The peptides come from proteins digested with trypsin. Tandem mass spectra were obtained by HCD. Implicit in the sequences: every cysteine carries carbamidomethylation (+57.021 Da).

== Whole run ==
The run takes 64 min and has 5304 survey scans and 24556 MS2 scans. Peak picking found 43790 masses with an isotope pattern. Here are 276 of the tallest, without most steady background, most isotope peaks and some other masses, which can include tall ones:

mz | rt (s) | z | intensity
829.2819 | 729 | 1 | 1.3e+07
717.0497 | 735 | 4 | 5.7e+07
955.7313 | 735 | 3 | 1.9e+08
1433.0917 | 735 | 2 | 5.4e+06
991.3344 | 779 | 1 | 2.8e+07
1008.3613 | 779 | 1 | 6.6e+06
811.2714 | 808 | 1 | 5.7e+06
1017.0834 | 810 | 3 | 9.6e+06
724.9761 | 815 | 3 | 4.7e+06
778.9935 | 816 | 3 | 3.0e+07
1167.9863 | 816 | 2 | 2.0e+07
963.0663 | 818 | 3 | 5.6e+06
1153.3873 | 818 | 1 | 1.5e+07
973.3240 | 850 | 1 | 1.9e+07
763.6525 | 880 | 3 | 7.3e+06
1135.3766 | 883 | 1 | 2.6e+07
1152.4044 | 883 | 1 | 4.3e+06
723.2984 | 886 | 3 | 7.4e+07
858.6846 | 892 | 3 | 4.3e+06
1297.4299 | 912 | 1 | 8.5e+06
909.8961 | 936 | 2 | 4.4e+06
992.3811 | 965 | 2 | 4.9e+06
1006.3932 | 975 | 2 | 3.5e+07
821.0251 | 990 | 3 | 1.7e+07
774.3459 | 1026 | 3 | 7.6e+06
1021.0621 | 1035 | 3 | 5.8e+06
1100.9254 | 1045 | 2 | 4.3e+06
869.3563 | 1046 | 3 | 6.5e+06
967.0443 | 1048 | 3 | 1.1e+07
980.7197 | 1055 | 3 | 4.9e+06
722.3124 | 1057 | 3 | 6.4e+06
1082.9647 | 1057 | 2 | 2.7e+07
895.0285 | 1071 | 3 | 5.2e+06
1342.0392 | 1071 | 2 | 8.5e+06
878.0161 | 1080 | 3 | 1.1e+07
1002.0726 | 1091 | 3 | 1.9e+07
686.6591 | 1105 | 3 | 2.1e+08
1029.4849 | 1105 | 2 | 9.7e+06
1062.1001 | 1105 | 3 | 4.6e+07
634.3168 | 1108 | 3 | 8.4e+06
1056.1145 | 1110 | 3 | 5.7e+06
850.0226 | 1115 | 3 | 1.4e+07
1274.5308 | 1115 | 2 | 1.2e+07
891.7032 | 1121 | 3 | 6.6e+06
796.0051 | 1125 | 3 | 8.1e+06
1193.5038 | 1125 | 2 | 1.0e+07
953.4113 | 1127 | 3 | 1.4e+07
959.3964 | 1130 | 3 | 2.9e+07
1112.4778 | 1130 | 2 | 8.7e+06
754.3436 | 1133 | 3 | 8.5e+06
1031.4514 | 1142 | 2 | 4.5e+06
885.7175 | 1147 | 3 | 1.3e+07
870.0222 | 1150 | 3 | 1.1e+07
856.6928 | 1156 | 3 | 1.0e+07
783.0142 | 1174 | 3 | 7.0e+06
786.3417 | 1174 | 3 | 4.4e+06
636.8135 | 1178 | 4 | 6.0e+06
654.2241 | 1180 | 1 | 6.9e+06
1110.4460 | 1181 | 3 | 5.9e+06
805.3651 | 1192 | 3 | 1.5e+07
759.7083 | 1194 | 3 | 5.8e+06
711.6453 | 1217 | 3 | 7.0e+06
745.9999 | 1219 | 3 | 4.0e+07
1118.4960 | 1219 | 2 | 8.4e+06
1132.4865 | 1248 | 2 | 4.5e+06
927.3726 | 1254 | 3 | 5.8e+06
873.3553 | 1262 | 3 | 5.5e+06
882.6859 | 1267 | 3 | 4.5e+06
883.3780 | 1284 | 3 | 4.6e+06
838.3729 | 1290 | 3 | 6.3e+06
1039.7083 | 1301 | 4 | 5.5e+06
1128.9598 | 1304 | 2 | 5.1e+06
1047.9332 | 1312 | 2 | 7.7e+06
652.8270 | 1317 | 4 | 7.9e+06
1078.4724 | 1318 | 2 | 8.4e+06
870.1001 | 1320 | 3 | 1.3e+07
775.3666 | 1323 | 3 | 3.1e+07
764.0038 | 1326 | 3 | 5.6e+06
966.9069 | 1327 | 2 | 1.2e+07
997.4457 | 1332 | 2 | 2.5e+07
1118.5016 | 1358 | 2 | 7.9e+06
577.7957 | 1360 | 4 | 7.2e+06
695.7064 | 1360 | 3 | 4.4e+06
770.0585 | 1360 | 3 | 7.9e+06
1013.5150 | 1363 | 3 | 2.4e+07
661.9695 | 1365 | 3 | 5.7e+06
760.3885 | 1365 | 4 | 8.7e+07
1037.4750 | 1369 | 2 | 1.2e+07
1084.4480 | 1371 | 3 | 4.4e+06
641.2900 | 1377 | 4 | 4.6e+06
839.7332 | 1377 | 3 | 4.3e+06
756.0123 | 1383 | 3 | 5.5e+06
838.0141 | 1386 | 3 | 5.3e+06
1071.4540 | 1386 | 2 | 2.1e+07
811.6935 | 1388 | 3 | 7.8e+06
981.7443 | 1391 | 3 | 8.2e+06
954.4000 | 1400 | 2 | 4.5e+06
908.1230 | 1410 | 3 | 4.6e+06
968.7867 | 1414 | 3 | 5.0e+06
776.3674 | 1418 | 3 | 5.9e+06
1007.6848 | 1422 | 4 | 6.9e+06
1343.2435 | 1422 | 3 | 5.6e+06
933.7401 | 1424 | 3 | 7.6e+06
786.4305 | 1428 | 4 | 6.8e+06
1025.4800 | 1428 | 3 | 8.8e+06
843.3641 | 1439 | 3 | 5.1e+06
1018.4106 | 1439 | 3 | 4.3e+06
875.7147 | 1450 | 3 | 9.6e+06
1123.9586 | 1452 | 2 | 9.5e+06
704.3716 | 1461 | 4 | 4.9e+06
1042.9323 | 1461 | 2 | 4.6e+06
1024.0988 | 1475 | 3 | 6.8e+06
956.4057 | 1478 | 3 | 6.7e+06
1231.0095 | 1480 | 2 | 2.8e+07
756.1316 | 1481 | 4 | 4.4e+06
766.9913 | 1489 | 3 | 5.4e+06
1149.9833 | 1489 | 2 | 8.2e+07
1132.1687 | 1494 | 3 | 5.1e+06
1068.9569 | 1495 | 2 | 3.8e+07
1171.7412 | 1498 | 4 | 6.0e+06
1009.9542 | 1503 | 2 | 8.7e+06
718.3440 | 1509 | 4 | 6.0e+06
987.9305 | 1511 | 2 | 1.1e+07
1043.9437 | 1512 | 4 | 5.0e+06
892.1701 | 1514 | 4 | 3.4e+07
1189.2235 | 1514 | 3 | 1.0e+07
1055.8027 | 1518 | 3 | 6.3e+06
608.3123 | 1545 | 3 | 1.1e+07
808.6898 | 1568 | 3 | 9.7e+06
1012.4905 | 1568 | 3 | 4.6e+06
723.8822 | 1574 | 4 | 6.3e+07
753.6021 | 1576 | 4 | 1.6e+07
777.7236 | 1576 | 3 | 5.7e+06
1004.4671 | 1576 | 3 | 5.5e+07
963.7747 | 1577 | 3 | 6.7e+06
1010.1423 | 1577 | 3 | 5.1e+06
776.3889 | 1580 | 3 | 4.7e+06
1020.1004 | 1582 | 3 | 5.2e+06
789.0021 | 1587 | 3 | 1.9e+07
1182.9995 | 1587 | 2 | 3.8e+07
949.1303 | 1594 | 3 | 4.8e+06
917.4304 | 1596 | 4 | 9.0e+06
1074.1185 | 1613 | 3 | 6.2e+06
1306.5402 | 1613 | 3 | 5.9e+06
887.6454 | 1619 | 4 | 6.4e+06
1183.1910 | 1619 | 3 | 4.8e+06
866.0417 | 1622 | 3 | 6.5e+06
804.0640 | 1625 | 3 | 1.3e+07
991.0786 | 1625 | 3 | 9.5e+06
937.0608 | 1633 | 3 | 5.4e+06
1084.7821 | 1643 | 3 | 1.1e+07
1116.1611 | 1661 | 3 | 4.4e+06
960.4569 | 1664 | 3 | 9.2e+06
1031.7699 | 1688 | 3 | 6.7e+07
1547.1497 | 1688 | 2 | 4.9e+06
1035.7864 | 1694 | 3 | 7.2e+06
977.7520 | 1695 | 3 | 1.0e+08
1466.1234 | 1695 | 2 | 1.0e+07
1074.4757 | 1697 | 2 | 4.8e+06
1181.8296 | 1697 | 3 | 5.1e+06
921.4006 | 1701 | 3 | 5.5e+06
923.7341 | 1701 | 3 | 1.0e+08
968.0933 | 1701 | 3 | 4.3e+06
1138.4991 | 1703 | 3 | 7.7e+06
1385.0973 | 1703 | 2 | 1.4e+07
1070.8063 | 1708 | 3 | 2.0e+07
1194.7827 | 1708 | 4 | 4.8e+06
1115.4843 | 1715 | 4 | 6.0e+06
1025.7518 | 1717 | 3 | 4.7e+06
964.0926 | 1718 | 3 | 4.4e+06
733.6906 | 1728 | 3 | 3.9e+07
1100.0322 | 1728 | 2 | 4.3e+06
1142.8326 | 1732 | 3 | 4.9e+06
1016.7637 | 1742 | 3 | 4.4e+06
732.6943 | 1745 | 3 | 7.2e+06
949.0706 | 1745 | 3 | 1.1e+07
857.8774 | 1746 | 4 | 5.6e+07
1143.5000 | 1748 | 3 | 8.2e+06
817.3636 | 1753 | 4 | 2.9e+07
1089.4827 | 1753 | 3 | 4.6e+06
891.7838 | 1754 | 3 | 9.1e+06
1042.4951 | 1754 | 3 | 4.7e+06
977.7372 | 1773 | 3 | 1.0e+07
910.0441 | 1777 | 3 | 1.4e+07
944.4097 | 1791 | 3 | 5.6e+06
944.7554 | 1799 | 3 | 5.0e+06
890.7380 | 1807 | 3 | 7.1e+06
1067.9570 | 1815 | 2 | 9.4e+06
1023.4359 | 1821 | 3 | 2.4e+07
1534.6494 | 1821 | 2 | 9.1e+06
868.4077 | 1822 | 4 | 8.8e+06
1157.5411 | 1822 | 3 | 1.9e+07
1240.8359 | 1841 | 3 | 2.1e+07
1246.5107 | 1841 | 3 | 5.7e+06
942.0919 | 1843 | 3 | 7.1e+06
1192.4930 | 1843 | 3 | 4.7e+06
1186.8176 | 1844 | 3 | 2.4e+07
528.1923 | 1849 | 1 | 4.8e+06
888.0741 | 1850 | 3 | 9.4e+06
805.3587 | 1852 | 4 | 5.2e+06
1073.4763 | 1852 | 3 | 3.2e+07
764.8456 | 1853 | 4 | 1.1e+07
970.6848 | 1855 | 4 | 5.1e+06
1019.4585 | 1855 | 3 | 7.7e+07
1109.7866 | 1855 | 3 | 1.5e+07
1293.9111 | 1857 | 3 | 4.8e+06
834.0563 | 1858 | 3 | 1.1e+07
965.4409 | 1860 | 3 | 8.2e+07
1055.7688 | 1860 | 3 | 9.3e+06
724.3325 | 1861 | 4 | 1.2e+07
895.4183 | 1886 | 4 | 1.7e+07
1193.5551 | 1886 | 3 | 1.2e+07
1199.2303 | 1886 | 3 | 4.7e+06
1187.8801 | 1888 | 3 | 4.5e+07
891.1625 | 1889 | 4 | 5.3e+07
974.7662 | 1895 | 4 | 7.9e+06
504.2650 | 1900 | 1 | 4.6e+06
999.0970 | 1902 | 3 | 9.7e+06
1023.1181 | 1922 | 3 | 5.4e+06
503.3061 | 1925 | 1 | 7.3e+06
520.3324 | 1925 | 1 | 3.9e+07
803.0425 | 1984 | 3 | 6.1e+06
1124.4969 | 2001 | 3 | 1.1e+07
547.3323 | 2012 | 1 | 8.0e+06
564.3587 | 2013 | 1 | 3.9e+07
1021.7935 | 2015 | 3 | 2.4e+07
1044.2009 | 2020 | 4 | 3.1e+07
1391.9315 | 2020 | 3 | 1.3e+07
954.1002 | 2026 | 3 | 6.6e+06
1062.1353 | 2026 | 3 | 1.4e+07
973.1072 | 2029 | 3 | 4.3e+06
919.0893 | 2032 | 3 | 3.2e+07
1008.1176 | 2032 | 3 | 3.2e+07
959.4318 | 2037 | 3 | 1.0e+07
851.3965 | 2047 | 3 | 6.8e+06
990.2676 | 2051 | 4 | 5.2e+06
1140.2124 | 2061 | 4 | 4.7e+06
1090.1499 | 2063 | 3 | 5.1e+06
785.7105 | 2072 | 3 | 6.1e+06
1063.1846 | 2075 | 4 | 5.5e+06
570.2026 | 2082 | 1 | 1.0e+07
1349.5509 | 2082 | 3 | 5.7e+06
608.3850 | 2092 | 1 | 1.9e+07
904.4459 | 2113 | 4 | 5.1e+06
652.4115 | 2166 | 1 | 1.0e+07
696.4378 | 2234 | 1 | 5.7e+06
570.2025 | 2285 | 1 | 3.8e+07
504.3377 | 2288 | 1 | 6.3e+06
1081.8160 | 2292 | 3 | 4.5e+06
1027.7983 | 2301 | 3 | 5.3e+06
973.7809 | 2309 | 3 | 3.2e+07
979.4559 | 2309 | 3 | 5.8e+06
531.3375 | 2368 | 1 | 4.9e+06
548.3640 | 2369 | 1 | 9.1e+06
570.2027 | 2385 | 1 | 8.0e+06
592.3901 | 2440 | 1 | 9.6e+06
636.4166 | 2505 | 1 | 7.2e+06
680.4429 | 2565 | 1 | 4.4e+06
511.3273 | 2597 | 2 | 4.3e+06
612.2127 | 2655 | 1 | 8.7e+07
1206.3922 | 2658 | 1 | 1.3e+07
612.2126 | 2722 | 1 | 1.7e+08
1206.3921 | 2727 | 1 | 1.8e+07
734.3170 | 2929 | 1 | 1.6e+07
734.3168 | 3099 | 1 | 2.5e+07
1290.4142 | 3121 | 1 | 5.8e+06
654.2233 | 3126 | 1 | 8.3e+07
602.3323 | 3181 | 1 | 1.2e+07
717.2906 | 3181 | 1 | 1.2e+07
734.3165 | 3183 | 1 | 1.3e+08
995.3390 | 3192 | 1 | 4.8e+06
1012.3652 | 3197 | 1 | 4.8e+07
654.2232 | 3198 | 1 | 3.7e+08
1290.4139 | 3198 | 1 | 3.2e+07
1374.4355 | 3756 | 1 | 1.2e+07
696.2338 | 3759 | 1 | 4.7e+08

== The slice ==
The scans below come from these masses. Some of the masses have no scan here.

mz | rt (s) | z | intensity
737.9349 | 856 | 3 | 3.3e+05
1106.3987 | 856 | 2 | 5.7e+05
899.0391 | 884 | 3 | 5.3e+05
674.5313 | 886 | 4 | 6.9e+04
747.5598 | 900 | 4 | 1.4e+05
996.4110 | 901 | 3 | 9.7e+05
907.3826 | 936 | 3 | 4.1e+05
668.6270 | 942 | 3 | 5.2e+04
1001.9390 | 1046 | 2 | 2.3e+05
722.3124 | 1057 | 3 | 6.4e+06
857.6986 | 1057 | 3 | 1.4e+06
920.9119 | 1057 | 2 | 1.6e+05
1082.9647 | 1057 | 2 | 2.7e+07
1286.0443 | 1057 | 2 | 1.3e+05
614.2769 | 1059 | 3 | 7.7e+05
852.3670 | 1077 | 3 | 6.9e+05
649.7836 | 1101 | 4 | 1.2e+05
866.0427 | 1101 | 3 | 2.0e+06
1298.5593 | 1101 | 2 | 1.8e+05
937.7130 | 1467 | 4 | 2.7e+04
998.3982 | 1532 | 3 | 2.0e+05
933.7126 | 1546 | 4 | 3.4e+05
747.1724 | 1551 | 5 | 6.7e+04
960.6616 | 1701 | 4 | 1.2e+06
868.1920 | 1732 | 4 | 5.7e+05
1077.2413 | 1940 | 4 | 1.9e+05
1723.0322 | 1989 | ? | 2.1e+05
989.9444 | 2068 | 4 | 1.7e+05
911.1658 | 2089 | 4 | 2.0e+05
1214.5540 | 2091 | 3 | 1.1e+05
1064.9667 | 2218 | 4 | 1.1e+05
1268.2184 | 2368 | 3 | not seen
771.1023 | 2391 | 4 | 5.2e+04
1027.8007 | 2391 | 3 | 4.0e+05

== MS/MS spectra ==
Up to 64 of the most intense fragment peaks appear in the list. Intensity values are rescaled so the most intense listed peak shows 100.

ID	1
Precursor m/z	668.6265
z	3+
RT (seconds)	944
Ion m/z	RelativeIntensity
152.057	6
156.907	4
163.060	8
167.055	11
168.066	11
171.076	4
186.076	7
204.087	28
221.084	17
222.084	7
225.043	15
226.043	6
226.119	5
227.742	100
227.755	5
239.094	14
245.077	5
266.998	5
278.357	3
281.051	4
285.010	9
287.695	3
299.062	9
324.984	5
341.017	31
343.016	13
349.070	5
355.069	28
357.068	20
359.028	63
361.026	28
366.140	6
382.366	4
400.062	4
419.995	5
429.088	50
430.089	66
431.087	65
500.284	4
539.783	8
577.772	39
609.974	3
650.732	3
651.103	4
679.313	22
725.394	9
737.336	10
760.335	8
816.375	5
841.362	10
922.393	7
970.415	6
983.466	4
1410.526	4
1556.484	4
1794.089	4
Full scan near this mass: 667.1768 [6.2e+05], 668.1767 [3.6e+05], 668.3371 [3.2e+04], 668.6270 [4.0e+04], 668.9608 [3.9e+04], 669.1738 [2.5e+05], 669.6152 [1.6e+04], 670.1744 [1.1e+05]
Peak identities:
ion	m/z
y10	983.47
y15^2	737.34
y17^2	816.38
b2	245.08
Call: DEQSASTSSQASAGDAHQAR, probability 0.60

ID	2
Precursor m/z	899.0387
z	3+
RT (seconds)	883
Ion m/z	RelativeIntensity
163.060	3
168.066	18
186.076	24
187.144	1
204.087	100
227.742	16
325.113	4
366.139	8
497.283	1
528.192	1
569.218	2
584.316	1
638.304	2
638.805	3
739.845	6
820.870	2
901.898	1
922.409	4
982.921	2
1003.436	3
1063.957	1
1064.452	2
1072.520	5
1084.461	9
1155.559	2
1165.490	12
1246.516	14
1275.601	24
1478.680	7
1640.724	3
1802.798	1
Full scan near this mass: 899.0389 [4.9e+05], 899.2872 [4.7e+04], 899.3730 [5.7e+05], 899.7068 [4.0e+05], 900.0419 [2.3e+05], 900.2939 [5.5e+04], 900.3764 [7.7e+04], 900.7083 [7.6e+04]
Peak identities:
ion	m/z
y5	497.28
y6	584.32
a2	187.14
ox HexNAc-2H2O	168.07
ox HexNAc-H2O	186.08
ox HexNAc	204.09
ox HexHexNAc	366.14
ox Hex2HexNAc	528.19
Y1^2	638.30
Y2^2	739.85
Y3^2	820.87
Y4^2	901.90
Y5^2	982.92
Y0	1072.52
Y1	1275.60
Y2	1478.68
Y3	1640.72
Y4	1802.80
Y1^2 13C	638.81
Call: TLN(HexNAc4Hex5)CSGGHVK, probability 0.90

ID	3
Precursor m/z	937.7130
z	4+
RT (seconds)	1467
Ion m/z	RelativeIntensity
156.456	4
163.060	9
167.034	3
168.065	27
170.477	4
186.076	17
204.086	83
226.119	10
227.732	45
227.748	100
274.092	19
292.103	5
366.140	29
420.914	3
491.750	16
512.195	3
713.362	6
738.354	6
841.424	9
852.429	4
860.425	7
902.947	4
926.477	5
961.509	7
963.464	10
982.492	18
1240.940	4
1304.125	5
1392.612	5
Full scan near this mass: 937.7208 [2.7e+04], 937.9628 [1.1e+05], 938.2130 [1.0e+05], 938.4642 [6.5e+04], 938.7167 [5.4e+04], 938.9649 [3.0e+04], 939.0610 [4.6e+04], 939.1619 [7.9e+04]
Peak identities:
ion	m/z
y8	982.49
y8^2	491.75
y14^2	860.43
b6	713.36
b7	841.42
Call: VM(ox)QPQLQPQPQQQQQPQPQQQQQPPQQEQQK, probability 0.60

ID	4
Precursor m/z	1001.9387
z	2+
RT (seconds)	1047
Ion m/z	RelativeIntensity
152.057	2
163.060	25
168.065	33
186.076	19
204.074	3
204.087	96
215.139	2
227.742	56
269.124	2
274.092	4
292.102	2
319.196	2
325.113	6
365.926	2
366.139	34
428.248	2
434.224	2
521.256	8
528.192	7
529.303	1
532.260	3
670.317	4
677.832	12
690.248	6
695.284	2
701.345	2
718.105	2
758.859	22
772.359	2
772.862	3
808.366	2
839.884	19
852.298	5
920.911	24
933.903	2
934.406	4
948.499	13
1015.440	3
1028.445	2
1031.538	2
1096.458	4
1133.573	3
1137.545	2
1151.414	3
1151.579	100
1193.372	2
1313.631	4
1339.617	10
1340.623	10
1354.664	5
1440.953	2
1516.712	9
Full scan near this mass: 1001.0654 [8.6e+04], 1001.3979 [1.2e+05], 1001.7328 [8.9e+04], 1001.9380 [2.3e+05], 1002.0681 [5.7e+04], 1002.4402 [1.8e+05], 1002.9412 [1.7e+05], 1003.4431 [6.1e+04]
Peak identities:
ion	m/z
y3	319.20
y4	434.22
y5	521.26
b2	215.14
b4	428.25
b7	701.35
ox HexNAc-2H2O	168.07
ox HexNAc-H2O	186.08
ox HexNAc	204.09
ox HexHexNAc	366.14
ox Hex2HexNAc	528.19
Y2^2	677.83
Y3^2	758.86
Y4^2	839.88
Y5^2	920.91
Y0	948.50
Y1	1151.58
Y2	1354.66
Y3	1516.71
Call: ITNVSDATK carrying about 1054 Da of N-glycan of unsettled composition, probability 0.90

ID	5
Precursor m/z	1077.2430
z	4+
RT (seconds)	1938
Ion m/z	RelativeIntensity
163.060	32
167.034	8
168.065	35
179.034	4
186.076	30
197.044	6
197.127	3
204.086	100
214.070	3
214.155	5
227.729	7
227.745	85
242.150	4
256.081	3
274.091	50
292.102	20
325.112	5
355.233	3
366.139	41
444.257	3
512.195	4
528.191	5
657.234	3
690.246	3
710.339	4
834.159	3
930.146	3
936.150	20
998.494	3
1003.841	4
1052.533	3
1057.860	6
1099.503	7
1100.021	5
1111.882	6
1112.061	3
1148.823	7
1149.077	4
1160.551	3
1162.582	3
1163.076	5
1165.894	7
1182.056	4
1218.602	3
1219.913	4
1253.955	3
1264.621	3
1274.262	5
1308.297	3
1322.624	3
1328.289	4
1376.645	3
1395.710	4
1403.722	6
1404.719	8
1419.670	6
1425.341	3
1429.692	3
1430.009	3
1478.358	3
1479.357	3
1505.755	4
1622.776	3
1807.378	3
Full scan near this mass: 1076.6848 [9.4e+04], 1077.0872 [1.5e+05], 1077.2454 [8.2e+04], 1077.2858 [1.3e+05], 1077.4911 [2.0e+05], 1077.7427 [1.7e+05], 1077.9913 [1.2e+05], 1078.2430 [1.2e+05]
Peak identities: none made
Call: none found

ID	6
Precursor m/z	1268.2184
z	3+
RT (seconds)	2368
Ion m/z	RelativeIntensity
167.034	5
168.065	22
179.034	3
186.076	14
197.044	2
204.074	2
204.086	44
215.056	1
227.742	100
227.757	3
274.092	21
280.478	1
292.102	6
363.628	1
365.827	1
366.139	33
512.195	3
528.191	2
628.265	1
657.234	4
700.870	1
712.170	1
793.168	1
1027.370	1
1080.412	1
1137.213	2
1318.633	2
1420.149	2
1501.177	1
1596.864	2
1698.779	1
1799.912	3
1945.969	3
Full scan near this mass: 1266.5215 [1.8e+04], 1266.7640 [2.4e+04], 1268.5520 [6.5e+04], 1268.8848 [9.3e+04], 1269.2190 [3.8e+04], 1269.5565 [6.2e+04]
Peak identities: none made
Call: no peptide assigned

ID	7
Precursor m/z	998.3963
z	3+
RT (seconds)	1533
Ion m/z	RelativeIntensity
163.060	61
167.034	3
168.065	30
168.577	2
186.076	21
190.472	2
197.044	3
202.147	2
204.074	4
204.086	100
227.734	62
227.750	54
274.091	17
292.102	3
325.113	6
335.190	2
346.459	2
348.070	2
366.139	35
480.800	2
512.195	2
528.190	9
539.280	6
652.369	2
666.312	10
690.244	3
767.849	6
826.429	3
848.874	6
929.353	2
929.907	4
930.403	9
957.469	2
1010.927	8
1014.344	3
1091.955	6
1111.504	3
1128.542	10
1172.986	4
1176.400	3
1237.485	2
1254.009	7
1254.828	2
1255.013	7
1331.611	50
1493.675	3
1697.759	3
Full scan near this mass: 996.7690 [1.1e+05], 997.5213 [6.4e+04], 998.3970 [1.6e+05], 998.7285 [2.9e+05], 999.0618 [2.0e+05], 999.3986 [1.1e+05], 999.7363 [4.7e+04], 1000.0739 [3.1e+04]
Peak identities:
ion	m/z
y3	335.19
y5	539.28
y6	652.37
y8	826.43
y9	957.47
ox HexNAc-2H2O	168.07
ox HexNAc-H2O	186.08
ox HexNAc	204.09
ox HexHexNAc	366.14
ox Hex2HexNAc	528.19
Y1^2	666.31
Y2^2	767.85
Y3^2	848.87
Y4^2	929.91
Y5^2	1010.93
Y0	1128.54
Y1	1331.61
Y4^2 13C	930.40
Call: GNMSSLGFTSK, glycosylated (about 1865 Da of glycan, composition uncertain), probability 0.90

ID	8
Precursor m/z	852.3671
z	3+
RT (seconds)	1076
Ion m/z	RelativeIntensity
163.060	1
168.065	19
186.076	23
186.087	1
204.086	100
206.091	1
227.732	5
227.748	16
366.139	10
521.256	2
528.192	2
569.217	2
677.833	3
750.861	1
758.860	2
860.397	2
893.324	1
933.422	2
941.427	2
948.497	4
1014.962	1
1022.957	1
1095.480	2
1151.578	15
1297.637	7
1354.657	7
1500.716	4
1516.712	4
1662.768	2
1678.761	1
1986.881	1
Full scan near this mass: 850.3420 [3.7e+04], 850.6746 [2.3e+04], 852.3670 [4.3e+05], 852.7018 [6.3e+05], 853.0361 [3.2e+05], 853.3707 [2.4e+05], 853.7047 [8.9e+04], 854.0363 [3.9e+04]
Peak identities: none made
Call: no peptide assigned

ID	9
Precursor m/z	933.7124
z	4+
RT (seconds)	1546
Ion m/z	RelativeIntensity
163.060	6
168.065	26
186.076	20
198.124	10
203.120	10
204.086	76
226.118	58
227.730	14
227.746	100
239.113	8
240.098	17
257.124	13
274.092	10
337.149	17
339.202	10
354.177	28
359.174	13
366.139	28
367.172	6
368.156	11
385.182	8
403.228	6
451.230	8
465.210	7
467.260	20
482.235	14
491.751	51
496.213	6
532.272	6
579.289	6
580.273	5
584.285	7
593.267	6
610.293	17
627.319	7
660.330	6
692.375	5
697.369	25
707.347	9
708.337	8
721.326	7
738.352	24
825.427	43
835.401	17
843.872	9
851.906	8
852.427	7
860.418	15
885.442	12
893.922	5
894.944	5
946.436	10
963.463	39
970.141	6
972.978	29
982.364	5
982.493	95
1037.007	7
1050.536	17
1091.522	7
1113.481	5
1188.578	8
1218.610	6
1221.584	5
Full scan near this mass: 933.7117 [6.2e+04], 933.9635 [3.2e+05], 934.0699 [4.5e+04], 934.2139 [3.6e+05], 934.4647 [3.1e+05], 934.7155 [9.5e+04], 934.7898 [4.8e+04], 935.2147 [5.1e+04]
Peak identities:
ion	m/z
y3	403.23
y4	532.27
y5	660.33
y7	885.44
y8	982.49
y8^2	491.75
y14^2	860.42
y16^2	972.98
y17^2	1037.01
b3	359.17
b5	584.29
b6	697.37
b7	825.43
b9	1050.54
y10-NH3	1221.58
y14-NH3^2	851.91
a2	203.12
internal PQL	339.20
internal QPQ	354.18
internal QQQ	385.18
internal QPQP	451.23
internal QPQL	467.26
internal QPQQ	482.24
internal PQPQQ	579.29
internal PPQQE	580.27
internal PQQQQ	610.29
internal PQLQPQ	692.38
internal PQPQQQ	707.35
internal PQQQQQ	738.35
Call: VMQPQLQPQPQQQQQPQPQQQQQPPQQEQQK, probability 0.90

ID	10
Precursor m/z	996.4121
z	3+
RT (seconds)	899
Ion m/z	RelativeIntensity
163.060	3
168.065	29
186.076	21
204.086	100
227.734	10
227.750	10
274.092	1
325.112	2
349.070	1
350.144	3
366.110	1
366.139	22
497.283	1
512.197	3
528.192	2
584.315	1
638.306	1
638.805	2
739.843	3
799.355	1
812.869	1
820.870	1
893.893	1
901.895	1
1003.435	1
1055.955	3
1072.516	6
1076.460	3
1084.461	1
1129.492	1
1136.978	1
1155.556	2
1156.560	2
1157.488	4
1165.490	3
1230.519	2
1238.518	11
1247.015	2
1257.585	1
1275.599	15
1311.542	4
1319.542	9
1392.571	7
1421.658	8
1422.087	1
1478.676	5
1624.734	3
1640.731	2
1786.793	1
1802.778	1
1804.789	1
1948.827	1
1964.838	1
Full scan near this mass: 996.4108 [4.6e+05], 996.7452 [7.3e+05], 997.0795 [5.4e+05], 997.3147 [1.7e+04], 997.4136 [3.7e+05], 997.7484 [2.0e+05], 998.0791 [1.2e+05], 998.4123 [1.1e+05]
Peak identities:
ion	m/z
y5	497.28
y6	584.32
ox HexNAc-2H2O	168.07
ox HexNAc-H2O	186.08
ox HexNAc	204.09
ox HexHexNAc	366.14
ox HexHexNAcFuc	512.20
ox Hex2HexNAc	528.19
Y1^2	638.31
Y2^2	739.84
Y2+Fuc^2	812.87
Y3^2	820.87
Y4^2	901.90
Y0	1072.52
Y1	1275.60
Y1+Fuc	1421.66
Y2	1478.68
Y2+Fuc	1624.73
Y3	1640.73
Y4	1802.78
Y5	1964.84
Y1^2 13C	638.81
Call: TLNCSGGHVK with an N-glycan of about 1915 Da, composition not settled, probability 0.90

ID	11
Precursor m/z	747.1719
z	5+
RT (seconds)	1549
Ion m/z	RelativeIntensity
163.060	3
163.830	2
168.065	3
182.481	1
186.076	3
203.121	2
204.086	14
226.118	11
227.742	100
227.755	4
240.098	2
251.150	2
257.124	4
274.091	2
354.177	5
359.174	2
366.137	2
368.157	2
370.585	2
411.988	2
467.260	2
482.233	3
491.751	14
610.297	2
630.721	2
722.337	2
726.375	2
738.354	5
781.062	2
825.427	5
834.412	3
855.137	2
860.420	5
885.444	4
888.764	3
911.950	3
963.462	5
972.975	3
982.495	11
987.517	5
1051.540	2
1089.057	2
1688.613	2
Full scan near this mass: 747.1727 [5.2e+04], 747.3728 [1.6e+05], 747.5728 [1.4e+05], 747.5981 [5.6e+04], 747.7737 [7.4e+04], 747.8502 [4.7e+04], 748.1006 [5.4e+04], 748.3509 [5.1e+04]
Same neutral mass as scan 9, at another charge and at about the same time. Shared peaks include scan 9's b3, b7, y7, y8, y8^2, y14^2 and y16^2.
Peak identities:
ion	m/z
y7	885.44
y8	982.50
y8^2	491.75
y14^2	860.42
y16^2	972.98
b3	359.17
b7	825.43
a2	203.12
Call: VMQPQLQPQPQQQQQPQPQQQQQPPQQEQQK, probability 0.60

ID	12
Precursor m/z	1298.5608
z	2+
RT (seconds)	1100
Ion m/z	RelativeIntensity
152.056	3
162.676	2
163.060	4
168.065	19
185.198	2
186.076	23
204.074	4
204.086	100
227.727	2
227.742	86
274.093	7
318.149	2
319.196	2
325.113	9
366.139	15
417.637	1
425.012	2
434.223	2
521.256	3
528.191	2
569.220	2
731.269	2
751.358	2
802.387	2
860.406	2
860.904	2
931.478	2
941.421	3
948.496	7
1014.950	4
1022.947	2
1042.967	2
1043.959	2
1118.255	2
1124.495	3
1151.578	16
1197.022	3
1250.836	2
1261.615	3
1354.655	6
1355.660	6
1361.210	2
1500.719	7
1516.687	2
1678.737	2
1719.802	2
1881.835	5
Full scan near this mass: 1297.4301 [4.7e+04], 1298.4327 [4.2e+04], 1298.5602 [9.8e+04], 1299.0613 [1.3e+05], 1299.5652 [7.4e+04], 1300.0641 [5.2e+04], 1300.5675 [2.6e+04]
Peak identities:
ion	m/z
y3	319.20
y4	434.22
y5	521.26
b8	802.39
ox HexNAc-2H2O	168.07
ox HexNAc-H2O	186.08
ox HexNAc	204.09
ox HexHexNAc	366.14
ox Hex2HexNAc	528.19
Y0	948.50
Y1	1151.58
Y2	1354.66
Y2+Fuc	1500.72
Y3	1516.69
Y4	1678.74
Y2 13C	1355.66
Call: ITN(HexNAc5Hex3Fuc1)VSDATK, probability 0.90

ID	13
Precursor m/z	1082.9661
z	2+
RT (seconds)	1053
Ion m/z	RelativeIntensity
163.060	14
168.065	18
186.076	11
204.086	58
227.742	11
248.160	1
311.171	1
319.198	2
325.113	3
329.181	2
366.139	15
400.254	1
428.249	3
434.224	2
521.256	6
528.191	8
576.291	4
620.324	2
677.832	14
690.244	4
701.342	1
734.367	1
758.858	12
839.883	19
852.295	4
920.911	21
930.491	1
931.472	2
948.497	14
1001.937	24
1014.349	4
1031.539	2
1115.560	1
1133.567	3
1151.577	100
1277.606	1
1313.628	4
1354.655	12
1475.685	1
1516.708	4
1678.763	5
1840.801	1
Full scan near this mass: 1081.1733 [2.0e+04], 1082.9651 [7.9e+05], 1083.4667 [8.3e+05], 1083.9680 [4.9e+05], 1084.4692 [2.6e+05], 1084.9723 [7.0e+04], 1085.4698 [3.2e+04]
Peak identities:
ion	m/z
y2	248.16
y3	319.20
y4	434.22
y5	521.26
y6	620.32
y7	734.37
b3	329.18
b4	428.25
b7	701.34
b3-H2O	311.17
a4	400.25
ox HexNAc-2H2O	168.07
ox HexNAc-H2O	186.08
ox HexNAc	204.09
ox HexHexNAc	366.14
ox Hex2HexNAc	528.19
Y1^2	576.29
Y2^2	677.83
Y3^2	758.86
Y4^2	839.88
Y5^2	920.91
Y0	948.50
Y1	1151.58
Y2	1354.66
Y3	1516.71
Y4	1678.76
Y5	1840.80
Call: ITN(HexNAc2Hex5)VSDATK, probability 0.90

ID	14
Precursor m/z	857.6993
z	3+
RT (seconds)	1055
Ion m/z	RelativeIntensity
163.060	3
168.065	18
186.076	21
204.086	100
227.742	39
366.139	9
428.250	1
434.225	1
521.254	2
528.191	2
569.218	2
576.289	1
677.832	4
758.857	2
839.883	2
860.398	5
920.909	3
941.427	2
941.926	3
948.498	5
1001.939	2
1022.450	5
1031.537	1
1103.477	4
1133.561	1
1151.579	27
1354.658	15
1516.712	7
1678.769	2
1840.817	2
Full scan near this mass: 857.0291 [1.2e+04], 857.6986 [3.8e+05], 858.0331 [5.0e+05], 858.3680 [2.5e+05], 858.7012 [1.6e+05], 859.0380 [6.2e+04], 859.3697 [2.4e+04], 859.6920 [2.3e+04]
Peak identities:
ion	m/z
y4	434.23
y5	521.25
b4	428.25
ox HexNAc-2H2O	168.07
ox HexNAc-H2O	186.08
ox HexNAc	204.09
ox HexHexNAc	366.14
ox Hex2HexNAc	528.19
Y1^2	576.29
Y2^2	677.83
Y3^2	758.86
Y4^2	839.88
Y5^2	920.91
Y0	948.50
Y1	1151.58
Y2	1354.66
Y3	1516.71
Y4	1678.77
Y5	1840.82
Call: ITN(HexNAc4Hex5)VSDATK, probability 0.90

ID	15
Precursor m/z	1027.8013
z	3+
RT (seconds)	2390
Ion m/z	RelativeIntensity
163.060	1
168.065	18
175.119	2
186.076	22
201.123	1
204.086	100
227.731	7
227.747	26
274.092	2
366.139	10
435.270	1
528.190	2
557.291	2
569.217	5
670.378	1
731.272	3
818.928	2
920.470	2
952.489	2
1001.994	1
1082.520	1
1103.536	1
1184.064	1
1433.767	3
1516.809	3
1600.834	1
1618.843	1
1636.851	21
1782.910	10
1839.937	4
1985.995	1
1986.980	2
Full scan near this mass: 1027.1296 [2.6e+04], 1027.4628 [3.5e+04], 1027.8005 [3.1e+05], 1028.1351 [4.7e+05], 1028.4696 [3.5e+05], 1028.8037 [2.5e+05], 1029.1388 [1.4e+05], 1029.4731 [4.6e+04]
Peak identities:
ion	m/z
y1	175.12
y3	435.27
b5	557.29
b6	670.38
a2	201.12
ox HexNAc-2H2O	168.07
ox HexNAc-H2O	186.08
ox HexNAc	204.09
ox HexHexNAc	366.14
ox Hex2HexNAc	528.19
Y1^2	818.93
Y2^2	920.47
Y4^2	1082.52
Y0	1433.77
Y1	1636.85
Y1+Fuc	1782.91
Y2	1839.94
Y2+Fuc	1986.00
Call: DITNLIN(HexNAc5Hex3Fuc1)NTFIR, probability 0.90

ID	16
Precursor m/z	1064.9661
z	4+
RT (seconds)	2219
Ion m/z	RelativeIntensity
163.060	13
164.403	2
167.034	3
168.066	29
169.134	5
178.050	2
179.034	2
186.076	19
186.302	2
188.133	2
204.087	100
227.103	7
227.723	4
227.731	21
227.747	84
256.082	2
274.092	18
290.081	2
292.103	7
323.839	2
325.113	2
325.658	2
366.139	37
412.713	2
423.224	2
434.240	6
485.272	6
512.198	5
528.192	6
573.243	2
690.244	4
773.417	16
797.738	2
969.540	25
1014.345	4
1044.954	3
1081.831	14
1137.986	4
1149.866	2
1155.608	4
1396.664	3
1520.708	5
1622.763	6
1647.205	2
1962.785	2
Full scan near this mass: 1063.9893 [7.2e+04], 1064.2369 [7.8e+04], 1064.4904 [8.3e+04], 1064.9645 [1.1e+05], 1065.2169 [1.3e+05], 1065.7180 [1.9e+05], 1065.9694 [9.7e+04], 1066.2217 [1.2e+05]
Peak identities: none made
Call: unassigned

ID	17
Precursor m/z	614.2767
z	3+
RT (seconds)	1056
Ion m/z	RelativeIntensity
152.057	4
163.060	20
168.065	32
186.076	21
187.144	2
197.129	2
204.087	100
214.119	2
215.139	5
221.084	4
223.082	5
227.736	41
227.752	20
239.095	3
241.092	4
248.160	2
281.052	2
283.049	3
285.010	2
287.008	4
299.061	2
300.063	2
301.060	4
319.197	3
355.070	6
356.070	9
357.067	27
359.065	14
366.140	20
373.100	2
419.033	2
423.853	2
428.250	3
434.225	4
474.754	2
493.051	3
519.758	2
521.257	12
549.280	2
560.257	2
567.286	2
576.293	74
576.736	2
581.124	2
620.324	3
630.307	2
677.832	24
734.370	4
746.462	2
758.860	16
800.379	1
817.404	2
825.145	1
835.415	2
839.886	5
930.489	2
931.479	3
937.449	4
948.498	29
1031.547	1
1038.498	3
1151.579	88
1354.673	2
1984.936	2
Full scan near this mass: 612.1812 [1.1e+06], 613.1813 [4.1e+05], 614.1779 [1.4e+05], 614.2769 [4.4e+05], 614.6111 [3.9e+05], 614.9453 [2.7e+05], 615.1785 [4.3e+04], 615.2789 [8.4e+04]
Peak identities:
ion	m/z
y2	248.16
y3	319.20
y4	434.23
y5	521.26
y6	620.32
y7	734.37
y8	835.42
b2	215.14
b4	428.25
b6	630.31
y8-H2O	817.40
b2-H2O	197.13
a2	187.14
ox HexNAc-2H2O	168.07
ox HexNAc-H2O	186.08
ox HexNAc	204.09
ox HexHexNAc	366.14
Y0^2	474.75
Y4^3	560.26
Y1^2	576.29
Y2^2	677.83
Y3^2	758.86
Y4^2	839.89
Y0	948.50
Y1	1151.58
internal NV	214.12
Call: ITN(HexNAc2Hex3)VSDATK, probability 0.90

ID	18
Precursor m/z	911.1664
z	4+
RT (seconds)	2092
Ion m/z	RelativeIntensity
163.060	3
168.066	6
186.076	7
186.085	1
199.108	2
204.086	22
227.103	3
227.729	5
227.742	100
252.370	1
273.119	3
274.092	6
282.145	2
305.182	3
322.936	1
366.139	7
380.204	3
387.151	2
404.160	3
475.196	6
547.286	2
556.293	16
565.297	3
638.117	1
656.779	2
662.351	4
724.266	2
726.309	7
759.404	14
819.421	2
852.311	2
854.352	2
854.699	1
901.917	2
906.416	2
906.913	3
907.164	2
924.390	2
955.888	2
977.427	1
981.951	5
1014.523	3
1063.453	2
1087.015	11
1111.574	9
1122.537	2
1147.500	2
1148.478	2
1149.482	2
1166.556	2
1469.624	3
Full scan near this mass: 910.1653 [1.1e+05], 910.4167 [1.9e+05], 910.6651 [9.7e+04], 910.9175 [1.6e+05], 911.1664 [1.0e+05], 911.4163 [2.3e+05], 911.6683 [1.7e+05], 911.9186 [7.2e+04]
Peak identities:
ion	m/z
y5	565.30
y6	662.35
y7	759.40
y7^2	380.20
y10	1014.52
y11	1111.57
y11^2	556.29
y18^2	981.95
y20^2	1087.02
y21^2	1122.54
b4	404.16
b5	475.20
b12	1148.48
b15	1469.62
y5-H2O	547.29
p-NH3^4	906.91
internal SNA	273.12
internal PPS	282.15
internal PSSD	387.15
p-NH3^4 13C	907.16
b12 13C	1149.48
Call: MSNAAPSSDSSLYSAPLPEYSSCQPPSAPPPSYAK, probability 0.90

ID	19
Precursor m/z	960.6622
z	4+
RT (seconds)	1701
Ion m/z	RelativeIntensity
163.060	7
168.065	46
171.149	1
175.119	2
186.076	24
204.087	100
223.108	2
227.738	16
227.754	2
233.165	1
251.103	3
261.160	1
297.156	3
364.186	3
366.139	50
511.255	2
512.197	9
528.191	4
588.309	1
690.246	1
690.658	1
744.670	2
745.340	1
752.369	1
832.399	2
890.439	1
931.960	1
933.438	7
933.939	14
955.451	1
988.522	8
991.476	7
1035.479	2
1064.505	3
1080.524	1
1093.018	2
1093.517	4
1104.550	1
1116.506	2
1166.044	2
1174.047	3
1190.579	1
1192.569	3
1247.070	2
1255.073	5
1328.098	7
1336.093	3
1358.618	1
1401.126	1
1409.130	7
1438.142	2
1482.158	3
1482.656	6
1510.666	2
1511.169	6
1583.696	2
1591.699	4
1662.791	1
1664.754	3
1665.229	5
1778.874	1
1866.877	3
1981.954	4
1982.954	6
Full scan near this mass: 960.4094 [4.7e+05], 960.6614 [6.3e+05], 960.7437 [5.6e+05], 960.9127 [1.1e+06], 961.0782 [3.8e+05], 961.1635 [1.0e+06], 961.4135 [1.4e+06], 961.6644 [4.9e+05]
Peak identities:
ion	m/z
y1	175.12
y5	588.31
y9	988.52
y11	1190.58
a2	171.15
ox HexNAc-2H2O	168.07
ox HexNAc-H2O	186.08
ox HexNAc	204.09
ox HexHexNAc	366.14
ox HexHexNAcFuc	512.20
ox Hex2HexNAc	528.19
Y1^2	933.44
Y0	1662.79
Y1^2 13C	933.94
Call: VVNCSDPGFVENAVR, glycosylated (about 2175 Da of glycan, composition uncertain), taking the precursor as the M+2 isotope peak, probability 0.90

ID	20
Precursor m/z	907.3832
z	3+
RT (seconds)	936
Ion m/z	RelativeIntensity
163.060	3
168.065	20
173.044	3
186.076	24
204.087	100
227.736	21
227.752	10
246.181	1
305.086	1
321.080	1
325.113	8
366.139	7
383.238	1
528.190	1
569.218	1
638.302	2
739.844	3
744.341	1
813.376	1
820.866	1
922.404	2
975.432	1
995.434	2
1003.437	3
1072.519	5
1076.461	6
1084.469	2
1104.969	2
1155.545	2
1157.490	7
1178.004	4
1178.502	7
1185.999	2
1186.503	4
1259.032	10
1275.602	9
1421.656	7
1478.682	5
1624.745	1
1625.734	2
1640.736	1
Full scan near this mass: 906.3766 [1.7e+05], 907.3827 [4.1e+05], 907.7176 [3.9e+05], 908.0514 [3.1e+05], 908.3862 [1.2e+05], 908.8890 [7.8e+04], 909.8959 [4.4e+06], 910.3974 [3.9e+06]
Peak identities:
ion	m/z
y2	246.18
y3	383.24
y7	744.34
ox HexNAc-2H2O	168.07
ox HexNAc-H2O	186.08
ox HexNAc	204.09
ox HexHexNAc	366.14
ox Hex2HexNAc	528.19
Y1^2	638.30
Y2^2	739.84
Y3^2	820.87
Y0	1072.52
Y1	1275.60
Y1+Fuc	1421.66
Y2	1478.68
Y2+Fuc	1624.75
Y3	1640.74
Call: TLN(HexNAc5Hex3Fuc1)CSGGHVK, probability 0.90

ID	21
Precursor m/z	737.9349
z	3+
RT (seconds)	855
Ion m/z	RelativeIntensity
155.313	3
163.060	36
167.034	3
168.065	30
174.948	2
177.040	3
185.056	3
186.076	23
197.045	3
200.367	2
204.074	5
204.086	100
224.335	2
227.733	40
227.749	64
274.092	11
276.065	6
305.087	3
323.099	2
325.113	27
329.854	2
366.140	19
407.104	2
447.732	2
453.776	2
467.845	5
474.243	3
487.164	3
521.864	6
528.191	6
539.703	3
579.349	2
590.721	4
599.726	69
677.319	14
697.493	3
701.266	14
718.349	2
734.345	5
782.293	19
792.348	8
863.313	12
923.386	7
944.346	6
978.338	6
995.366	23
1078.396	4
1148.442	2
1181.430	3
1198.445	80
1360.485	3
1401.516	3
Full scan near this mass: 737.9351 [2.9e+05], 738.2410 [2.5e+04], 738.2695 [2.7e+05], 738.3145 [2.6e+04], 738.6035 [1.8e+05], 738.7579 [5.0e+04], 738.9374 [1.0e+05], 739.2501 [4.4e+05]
Peak identities:
ion	m/z
y4	474.24
b2	276.07
b3	407.10
ox HexNAc-2H2O	168.07
ox HexNAc-H2O	186.08
ox HexNAc	204.09
ox HexHexNAc	366.14
Y2^3	467.85
Y3^3	521.86
ox Hex2HexNAc	528.19
Y1^2	599.73
Y2^2	701.27
Y3^2	782.29
Y4^2	863.31
Y5^2	944.35
Y0	995.37
Y1	1198.45
Y2	1401.52
Call: CDMDGQN(HexNAc2Hex5)R, probability 0.90

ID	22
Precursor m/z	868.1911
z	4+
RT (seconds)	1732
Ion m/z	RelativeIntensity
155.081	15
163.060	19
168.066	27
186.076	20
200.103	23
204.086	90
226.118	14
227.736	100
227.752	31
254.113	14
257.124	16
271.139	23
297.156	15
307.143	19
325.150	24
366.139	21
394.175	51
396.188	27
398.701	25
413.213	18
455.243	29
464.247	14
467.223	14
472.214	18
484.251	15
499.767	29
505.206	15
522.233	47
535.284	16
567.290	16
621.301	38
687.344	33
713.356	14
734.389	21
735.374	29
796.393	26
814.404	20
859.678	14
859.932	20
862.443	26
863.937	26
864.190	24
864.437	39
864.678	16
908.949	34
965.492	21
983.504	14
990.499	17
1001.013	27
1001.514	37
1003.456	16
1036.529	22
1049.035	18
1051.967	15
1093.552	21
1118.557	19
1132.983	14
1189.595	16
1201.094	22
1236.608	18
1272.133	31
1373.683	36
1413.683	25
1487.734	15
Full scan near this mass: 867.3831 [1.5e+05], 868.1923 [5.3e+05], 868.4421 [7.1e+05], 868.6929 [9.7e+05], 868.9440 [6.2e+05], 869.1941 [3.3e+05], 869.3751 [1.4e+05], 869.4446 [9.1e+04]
Peak identities:
ion	m/z
y2	307.14
y3	394.18
y4	522.23
y5	621.30
y6	734.39
y7	862.44
y8	990.50
y9	1118.56
y10	1189.60
y12	1373.68
y12^2	687.34
y13	1487.73
y16^2	908.95
y17^2	965.49
y18^2	1001.01
y19^2	1036.53
y20^2	1093.55
y22^2	1201.09
y23^2	1236.61
y24^2	1272.13
b2	200.10
b3	271.14
b5	413.21
b6	484.25
b8	713.36
b9	814.40
b22^2	1049.04
y4-NH3	505.21
b3-NH3	254.11
b4-NH3	325.15
b5-NH3	396.19
b6-NH3	467.22
b7-H2O	567.29
b9-H2O	796.39
b21-NH3^2	983.50
p-NH3^4	863.94
internal QQ	257.12
p-NH3^4 13C	864.19
p-NH3^4 13C2	864.44
y18^2 13C	1001.51
Call: QAAAAATQTIAASQNAAISNKNPSAQQQLVQSCK, probability 0.99

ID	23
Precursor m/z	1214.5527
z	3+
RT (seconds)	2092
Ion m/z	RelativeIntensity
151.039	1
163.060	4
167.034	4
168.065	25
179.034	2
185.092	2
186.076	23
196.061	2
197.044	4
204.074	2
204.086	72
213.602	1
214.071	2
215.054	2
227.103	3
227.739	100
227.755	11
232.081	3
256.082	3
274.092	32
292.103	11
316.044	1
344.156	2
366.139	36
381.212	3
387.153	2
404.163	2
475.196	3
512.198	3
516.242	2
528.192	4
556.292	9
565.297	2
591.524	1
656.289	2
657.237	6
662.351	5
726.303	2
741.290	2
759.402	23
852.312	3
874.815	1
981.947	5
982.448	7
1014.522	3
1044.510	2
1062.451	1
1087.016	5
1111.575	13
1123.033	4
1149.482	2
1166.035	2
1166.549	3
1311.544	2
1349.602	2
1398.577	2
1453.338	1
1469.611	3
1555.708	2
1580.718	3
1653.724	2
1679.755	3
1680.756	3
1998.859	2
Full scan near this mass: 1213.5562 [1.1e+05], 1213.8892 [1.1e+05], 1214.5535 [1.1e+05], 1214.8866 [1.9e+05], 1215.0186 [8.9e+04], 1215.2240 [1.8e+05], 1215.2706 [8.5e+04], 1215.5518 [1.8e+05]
The same neutral mass as scan 18, at another charge and at about the same time. Shared peaks include scan 18's y5, y6, y7, y10, y11, y11^2, y18^2 and y20^2.
Peak identities:
ion	m/z
y3	381.21
y5	565.30
y6	662.35
y7	759.40
y10	1014.52
y11	1111.58
y11^2	556.29
y18^2	981.95
y20^2	1087.02
b4	404.16
b5	475.20
b13	1311.54
b14	1398.58
b15	1469.61
b17	1679.76
y15-H2O	1555.71
y18^2 13C	982.45
b17 13C	1680.76
Call: MSNAAPSSDSSLYSAPLPEYSSCQPPSAPPPSYAK, probability 0.90

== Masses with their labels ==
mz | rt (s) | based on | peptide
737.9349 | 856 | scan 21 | CDMDGQN(HexNAc2Hex5)R
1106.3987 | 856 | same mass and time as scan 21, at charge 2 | CDMDGQN(HexNAc2Hex5)R
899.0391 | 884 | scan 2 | TLN(HexNAc4Hex5)CSGGHVK
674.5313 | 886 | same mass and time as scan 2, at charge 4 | TLN(HexNAc4Hex5)CSGGHVK
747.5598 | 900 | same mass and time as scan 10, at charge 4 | TLNCSGGHVK with an N-glycan of about 1915 Da, composition not settled
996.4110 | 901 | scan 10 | TLNCSGGHVK plus an N-glycan near 1915 Da; its composition is open
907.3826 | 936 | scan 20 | TLN(HexNAc5Hex3Fuc1)CSGGHVK
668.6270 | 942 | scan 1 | DEQSASTSSQASAGDAHQAR (uncertain)
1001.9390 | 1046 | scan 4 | ITNVSDATK with an N-glycan of about 1054 Da, composition not settled
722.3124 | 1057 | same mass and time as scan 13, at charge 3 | ITN(HexNAc2Hex5)VSDATK
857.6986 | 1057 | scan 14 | ITN(HexNAc4Hex5)VSDATK
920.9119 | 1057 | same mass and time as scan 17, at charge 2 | ITN(HexNAc2Hex3)VSDATK
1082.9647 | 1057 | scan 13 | ITN(HexNAc2Hex5)VSDATK
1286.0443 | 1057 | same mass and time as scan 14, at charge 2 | ITN(HexNAc4Hex5)VSDATK
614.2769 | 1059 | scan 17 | ITN(HexNAc2Hex3)VSDATK
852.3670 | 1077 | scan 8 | unknown
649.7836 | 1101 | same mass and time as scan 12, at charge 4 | ITN(HexNAc5Hex3Fuc1)VSDATK
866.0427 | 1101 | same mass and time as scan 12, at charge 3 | ITN(HexNAc5Hex3Fuc1)VSDATK
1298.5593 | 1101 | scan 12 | ITN(HexNAc5Hex3Fuc1)VSDATK
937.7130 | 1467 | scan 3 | VM(ox)QPQLQPQPQQQQQPQPQQQQQPPQQEQQK (uncertain)
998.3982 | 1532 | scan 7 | GNMSSLGFTSK with an N-glycan of about 1865 Da, composition not settled
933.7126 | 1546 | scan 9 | VMQPQLQPQPQQQQQPQPQQQQQPPQQEQQK
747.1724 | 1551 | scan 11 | VMQPQLQPQPQQQQQPQPQQQQQPPQQEQQK (uncertain)
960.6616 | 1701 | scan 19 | VVNCSDPGFVENAVR plus an N-glycan near 2175 Da; its composition is open, taking the precursor as the M+2 isotope peak
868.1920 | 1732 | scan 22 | QAAAAATQTIAASQNAAISNKNPSAQQQLVQSCK
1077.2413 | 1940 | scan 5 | unknown
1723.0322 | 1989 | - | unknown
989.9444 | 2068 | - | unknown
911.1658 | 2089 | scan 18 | MSNAAPSSDSSLYSAPLPEYSSCQPPSAPPPSYAK
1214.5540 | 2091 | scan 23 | MSNAAPSSDSSLYSAPLPEYSSCQPPSAPPPSYAK
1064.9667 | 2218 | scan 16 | unknown
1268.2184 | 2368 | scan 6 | unknown
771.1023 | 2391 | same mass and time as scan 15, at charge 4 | DITNLIN(HexNAc5Hex3Fuc1)NTFIR
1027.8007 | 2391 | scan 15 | DITNLIN(HexNAc5Hex3Fuc1)NTFIR